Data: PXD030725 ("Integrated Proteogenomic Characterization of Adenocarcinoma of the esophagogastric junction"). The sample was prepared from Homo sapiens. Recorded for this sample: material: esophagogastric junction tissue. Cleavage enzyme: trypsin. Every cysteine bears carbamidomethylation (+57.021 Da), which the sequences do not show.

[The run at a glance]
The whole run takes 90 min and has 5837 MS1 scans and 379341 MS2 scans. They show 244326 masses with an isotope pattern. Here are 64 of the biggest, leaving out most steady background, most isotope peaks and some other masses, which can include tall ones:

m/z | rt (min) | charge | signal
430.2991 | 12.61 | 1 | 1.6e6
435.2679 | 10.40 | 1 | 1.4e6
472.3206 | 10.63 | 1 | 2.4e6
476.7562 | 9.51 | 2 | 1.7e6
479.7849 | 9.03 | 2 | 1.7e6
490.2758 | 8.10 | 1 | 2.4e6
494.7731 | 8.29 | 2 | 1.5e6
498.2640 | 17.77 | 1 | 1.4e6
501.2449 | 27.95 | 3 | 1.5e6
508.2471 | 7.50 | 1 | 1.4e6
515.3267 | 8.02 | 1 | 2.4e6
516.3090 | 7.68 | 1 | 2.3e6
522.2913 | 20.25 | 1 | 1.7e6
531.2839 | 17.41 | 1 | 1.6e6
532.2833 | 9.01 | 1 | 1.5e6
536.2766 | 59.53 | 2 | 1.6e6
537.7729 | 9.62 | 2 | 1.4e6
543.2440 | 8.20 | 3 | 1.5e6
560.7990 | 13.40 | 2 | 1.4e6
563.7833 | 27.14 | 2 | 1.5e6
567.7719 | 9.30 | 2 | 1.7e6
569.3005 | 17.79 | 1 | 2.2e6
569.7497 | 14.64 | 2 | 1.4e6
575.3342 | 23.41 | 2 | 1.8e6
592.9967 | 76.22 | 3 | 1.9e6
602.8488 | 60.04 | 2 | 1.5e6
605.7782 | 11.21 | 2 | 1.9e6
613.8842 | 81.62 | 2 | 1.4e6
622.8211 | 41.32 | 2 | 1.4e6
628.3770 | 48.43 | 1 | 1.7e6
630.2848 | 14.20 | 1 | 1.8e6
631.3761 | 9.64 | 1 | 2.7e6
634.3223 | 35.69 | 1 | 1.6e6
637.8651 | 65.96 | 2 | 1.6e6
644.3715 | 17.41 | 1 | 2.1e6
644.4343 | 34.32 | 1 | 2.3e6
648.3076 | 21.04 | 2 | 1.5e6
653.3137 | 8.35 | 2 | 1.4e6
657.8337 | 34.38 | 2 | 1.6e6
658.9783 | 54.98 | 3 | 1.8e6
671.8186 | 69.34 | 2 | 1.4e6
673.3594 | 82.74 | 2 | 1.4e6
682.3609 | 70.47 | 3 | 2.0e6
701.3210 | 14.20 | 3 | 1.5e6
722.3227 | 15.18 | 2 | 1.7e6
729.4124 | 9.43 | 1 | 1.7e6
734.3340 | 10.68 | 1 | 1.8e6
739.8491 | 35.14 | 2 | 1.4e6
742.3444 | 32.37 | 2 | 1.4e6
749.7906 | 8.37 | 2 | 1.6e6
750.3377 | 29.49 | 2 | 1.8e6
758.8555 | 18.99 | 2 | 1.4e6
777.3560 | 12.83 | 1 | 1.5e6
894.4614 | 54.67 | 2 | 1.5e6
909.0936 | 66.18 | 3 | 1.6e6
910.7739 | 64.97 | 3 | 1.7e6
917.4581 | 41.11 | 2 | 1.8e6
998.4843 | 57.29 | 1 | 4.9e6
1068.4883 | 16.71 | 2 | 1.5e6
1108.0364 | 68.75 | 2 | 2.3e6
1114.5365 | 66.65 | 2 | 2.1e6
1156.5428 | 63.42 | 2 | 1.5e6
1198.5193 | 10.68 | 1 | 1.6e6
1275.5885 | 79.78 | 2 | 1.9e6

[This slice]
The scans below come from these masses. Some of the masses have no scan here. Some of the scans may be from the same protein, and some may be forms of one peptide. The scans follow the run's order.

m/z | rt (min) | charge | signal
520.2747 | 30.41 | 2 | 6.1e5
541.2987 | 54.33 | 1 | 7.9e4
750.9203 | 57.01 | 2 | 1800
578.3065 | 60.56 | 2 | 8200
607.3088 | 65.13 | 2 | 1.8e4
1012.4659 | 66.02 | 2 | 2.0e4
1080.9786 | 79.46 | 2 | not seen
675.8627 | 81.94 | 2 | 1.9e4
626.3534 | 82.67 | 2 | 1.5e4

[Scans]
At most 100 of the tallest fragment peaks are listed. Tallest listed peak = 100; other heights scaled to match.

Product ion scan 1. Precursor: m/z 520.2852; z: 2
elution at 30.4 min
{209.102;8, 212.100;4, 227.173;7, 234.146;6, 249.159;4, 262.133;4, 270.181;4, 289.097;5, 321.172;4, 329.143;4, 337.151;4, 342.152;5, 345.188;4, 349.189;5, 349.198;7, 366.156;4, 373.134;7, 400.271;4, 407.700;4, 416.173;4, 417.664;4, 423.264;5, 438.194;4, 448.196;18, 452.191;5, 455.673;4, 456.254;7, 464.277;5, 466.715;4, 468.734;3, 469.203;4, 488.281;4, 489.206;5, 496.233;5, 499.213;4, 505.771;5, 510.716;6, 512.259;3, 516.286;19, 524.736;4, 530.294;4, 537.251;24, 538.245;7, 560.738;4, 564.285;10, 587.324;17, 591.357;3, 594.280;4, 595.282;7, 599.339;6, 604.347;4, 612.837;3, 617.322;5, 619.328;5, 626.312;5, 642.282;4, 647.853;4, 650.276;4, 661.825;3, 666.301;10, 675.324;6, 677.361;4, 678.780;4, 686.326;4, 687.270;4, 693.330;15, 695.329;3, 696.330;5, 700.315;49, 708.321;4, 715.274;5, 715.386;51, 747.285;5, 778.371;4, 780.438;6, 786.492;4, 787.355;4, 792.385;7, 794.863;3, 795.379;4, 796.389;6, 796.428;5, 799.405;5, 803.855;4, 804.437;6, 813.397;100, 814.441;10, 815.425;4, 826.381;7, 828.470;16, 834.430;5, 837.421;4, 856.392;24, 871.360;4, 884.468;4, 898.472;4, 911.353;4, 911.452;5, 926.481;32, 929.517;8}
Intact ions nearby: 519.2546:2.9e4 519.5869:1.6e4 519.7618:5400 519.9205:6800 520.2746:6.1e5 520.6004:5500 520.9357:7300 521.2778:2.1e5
Possible sequences:
- IILYDTSSK [0.99]
Matched peaks:
y2: 234.146
y3: 321.172
y5: 537.251
y6: 700.315
y7: 813.397
y8: 926.481
b2: 227.173
y6-17^2+: 342.152
y7-18: 795.379

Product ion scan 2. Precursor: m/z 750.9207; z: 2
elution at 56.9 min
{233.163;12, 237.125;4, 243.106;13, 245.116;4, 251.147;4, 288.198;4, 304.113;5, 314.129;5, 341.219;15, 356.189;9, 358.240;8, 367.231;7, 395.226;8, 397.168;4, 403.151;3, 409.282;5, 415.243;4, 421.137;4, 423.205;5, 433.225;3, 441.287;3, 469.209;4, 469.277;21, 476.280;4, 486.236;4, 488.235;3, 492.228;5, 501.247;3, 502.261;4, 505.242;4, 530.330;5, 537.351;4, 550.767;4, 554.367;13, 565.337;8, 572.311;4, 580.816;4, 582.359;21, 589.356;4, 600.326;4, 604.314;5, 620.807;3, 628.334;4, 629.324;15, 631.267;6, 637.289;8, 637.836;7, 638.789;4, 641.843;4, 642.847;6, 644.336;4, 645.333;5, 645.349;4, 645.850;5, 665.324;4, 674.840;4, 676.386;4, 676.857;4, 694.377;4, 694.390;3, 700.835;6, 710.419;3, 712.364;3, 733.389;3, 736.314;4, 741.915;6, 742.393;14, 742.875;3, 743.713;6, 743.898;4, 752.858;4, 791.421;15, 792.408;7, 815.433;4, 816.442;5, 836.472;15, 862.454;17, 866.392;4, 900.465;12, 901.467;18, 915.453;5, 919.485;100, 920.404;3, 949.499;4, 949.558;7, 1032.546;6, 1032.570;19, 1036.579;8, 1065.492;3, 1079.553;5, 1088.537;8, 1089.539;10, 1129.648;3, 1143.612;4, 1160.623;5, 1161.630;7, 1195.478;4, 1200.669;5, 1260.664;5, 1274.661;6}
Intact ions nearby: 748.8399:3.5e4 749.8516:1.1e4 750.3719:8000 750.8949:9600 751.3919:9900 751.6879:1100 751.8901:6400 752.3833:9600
Possible sequences:
- ILNQLGADSLTSLR [0.99]
Matched peaks:
y2: 288.198
y4: 476.280
y5: 589.356
y6: 676.386
y7: 791.421
y8: 862.454
y9: 919.485
y10: 1032.570
y11: 1160.623
y11^2+: 580.816
y12: 1274.661
y12^2+: 637.836
y13^2+: 694.377
b3: 341.219
b4: 469.277
b5: 582.359
b7: 710.419
y9-18: 901.467
y11-17: 1143.612
y11-17^2+: 572.311
y12-17^2+: 629.324
b5-17: 565.337
a5: 554.367
precursor-18^2+: 741.915
int(NQ): 243.106
int(LNQ): 356.189

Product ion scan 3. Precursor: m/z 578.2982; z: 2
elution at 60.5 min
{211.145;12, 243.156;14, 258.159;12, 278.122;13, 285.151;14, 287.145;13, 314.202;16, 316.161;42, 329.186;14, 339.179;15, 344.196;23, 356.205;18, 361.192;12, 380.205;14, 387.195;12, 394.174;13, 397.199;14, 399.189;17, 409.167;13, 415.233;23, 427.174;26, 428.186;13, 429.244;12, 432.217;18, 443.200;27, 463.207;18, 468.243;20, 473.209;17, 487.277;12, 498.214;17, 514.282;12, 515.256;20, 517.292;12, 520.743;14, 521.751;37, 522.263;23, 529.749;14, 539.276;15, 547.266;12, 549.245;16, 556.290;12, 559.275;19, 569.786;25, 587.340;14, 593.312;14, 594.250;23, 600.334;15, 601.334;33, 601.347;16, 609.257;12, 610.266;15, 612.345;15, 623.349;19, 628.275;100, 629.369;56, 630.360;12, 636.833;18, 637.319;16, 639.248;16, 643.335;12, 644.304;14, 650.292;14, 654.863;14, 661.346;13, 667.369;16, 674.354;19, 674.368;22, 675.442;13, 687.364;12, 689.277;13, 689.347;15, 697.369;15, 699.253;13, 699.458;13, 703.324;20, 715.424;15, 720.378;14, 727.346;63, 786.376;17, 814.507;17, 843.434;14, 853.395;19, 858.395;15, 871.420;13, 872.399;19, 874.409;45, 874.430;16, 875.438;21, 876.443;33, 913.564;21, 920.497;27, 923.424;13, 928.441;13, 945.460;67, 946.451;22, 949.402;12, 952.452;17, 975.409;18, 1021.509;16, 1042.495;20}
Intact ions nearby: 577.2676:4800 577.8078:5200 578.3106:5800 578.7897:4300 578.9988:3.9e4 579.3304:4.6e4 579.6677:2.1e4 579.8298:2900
Possible sequences:
- LPAFVGQWTH [0.99]
Matched peaks:
y3: 443.200
y5: 628.275
y6: 727.346
y7: 874.430
y8: 945.460
y9: 1042.495
y9^2+: 521.751
b2: 211.145
b4: 429.244
y5-18: 610.266
y8-17: 928.441
precursor-17^2+: 569.786
int(VGQ): 285.151
int(PAF): 316.161
int(PAFV): 415.233
int(FVGQ): 432.217
int(GQWT): 473.209

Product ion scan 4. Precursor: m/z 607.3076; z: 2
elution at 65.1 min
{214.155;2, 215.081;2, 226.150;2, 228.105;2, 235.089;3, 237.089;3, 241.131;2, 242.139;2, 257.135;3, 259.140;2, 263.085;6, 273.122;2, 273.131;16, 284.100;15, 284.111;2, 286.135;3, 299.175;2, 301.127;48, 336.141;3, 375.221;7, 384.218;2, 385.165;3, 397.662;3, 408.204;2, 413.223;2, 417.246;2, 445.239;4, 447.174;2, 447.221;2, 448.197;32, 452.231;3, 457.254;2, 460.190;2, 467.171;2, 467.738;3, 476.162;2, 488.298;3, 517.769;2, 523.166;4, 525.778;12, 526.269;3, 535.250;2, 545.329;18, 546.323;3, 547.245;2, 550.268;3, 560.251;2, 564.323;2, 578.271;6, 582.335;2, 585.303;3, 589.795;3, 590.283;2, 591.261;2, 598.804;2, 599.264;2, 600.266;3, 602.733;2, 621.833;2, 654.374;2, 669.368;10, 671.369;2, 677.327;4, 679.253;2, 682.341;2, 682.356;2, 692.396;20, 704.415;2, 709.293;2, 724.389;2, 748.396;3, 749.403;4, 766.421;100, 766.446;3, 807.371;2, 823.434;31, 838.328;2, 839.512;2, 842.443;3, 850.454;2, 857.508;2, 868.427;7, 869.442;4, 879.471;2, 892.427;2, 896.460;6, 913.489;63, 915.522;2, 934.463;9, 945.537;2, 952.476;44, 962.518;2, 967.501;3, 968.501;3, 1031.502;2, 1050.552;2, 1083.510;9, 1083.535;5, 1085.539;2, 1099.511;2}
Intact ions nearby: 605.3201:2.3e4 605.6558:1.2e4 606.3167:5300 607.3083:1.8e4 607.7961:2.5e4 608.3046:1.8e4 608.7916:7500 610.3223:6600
Possible sequences:
- YHFPSLFFR [0.99]
Matched peaks:
y4: 582.335
y5: 669.368
y6: 766.421
y7: 913.489
y7^2+: 457.254
y8: 1050.552
y8^2+: 525.778
b2: 301.127
b3: 448.197
b4^2+: 273.131
b7: 892.427
y3-17: 452.231
y4-18: 564.323
y6-17: 749.403
y7-17: 896.460
precursor-17^2+: 598.804
int(FPSL): 445.239

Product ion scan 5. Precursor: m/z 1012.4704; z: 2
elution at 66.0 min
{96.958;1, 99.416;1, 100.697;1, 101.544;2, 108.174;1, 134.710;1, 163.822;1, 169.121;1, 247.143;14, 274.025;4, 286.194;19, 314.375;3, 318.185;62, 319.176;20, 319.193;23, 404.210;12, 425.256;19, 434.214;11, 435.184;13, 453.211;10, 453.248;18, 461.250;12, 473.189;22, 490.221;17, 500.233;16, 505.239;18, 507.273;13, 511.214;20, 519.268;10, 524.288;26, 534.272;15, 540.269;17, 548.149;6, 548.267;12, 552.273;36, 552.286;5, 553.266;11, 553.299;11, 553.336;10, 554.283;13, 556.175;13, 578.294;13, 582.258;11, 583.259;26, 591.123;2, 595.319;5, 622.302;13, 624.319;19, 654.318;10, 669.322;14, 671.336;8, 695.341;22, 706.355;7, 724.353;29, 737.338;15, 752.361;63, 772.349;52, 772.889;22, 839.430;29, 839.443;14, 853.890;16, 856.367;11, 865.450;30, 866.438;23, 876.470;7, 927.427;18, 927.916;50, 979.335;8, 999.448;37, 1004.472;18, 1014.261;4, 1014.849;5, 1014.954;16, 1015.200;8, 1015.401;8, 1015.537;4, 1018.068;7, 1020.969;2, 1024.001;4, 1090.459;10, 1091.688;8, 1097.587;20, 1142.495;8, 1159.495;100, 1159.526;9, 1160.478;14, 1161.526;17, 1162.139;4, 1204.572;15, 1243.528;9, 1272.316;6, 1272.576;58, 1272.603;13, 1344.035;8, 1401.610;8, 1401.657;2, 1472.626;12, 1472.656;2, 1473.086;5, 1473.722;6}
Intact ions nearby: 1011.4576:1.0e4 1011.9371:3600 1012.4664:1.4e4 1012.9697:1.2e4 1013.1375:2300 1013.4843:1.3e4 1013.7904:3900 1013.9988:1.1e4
Possible sequences:
- AVFYAAEICCGLEDLHR [0.99]
Matched peaks:
y3: 425.256
y5: 669.322
y7: 839.443
y8^2+: 500.233
y9: 1159.495
y10: 1272.576
y11: 1401.610
y12: 1472.656
y13^2+: 772.349
y14^2+: 853.890
y15^2+: 927.427
b3: 318.185
b5: 552.286
b7: 752.361
b8: 865.450
b5-18: 534.272
a5: 524.288
int(YAAE): 435.184
int(FYAA): 453.211

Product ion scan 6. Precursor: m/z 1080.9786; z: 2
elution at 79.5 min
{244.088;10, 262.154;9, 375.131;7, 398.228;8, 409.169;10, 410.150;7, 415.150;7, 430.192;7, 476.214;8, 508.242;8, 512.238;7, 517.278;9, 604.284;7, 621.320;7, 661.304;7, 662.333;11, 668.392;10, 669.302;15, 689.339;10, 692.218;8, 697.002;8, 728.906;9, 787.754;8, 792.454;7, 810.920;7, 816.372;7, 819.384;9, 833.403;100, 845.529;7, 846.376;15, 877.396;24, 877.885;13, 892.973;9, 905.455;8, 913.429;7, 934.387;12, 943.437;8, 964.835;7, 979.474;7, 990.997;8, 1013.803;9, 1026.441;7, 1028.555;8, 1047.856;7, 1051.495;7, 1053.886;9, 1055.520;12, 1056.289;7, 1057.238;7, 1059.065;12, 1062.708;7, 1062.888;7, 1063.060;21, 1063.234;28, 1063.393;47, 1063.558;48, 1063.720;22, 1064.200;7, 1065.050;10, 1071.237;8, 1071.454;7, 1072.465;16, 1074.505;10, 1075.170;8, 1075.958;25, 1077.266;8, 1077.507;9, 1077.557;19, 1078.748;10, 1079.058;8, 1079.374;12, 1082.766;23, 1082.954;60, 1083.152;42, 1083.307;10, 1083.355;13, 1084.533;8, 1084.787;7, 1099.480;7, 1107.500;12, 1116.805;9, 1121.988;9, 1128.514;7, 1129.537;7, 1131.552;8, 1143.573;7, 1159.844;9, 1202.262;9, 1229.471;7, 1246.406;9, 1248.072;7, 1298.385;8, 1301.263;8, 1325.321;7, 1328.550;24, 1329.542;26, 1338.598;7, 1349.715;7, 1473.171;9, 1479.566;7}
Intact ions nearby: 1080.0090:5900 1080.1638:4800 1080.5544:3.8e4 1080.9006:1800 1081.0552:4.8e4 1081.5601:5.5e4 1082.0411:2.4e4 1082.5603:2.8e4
Possible sequences:
- APLATGEDDDDEVPDLVENF [0.75]
- other [0.25]
Matched peaks:
y3: 409.169
y4: 508.242
y5: 621.320
y7: 833.403
b12: 1229.471
b13: 1328.550
y7-17: 816.372
precursor-17^2+: 1072.465
b13 13C: 1329.542

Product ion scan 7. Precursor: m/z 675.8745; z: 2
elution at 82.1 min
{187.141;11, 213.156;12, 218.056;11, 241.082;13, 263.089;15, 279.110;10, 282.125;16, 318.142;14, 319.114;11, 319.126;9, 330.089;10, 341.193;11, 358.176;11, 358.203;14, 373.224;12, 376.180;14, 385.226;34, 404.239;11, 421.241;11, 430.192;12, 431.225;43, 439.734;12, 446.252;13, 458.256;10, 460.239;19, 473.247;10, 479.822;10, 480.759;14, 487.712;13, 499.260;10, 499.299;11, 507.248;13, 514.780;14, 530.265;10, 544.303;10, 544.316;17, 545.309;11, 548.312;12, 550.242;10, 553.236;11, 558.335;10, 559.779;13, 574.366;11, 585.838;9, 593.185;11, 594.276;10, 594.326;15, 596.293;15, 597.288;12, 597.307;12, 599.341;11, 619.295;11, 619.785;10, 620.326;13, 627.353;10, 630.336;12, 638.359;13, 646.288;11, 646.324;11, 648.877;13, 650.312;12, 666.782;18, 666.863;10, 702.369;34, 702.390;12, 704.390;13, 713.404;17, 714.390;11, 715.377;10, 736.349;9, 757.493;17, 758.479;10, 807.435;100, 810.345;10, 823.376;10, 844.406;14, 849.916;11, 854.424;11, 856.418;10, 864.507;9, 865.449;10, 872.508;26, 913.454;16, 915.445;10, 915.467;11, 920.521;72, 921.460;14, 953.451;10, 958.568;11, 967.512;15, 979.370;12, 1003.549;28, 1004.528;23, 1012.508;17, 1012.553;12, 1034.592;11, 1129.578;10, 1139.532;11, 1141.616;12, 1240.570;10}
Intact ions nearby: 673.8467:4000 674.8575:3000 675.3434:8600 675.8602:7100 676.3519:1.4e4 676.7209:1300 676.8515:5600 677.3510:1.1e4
Possible sequences:
- GLM[+15.9949]LLGPGPVAGPR [0.90]
Matched peaks:
y5: 499.299
y9: 807.435
y10: 920.521
b3: 318.142
b4: 431.225
b5: 544.316
b11-18: 1004.528
precursor-18^2+: 666.863

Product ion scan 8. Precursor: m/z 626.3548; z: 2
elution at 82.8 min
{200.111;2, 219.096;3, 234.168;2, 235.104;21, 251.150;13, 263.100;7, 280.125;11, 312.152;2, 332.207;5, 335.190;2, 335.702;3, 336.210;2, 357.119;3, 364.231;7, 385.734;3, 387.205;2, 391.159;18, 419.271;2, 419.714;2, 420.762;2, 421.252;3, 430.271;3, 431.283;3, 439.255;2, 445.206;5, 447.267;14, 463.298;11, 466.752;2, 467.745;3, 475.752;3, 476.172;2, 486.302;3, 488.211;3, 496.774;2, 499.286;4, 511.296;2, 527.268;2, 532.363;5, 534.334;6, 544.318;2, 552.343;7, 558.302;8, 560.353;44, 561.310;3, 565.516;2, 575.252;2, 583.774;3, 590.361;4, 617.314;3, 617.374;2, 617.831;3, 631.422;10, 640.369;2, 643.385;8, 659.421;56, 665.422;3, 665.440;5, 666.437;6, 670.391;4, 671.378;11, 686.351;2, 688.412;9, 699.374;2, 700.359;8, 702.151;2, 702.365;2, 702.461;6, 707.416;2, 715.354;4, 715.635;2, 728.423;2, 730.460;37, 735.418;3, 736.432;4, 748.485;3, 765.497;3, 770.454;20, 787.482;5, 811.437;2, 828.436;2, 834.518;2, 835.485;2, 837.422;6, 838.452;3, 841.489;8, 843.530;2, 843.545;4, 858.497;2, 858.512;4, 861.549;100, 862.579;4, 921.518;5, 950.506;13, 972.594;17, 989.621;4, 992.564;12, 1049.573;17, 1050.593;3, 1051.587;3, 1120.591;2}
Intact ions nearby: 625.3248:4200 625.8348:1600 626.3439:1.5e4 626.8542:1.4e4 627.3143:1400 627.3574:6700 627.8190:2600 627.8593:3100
Possible sequences:
- DFQPVLHLVAL [0.99]
Matched peaks:
y5: 552.343
y6: 665.440
y8: 861.549
y8^2+: 431.283
y9: 989.621
b2: 263.100
b3: 391.159
b4: 488.211
b6: 700.359
b7: 837.422
b8: 950.506
b8^2+: 475.752
b9: 1049.573
b10: 1120.591
y9-17: 972.594
b8-18^2+: 466.752
a2: 235.104
precursor-17^2+: 617.831
int(LHL): 364.231
int(HLVA): 421.252
int(PVLH): 447.267
int(VLHL): 463.298
int(PVLHL): 560.353
int(PVLHLV): 659.421

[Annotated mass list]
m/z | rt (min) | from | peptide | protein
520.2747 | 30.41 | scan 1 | IILYDTSSK | NEDD1
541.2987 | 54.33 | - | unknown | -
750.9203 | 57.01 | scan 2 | ILNQLGADSLTSLR | BTF3
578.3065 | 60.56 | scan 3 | LPAFVGQWTH | COL18A1
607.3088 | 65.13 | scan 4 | YHFPSLFFR | COL18A1
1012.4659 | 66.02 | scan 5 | AVFYAAEICCGLEDLHR | GRK6
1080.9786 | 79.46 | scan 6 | APLATGEDDDDEVPDLVENF (uncertain) | BTF3, if the peptide is right
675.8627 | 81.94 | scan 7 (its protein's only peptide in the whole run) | GLM[+15.9949]LLGPGPVAGPR | CASC2 (rests on one peptide)
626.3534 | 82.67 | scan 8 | DFQPVLHLVAL | COL18A1

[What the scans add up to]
- Scans 3, 4 and 8: 3 peptides of Collagen alpha-1(XVIII) chain (COL18A1, P39060). These scans cover residues 497-505, 570-579 and 1576-1586 of its 1754 residues.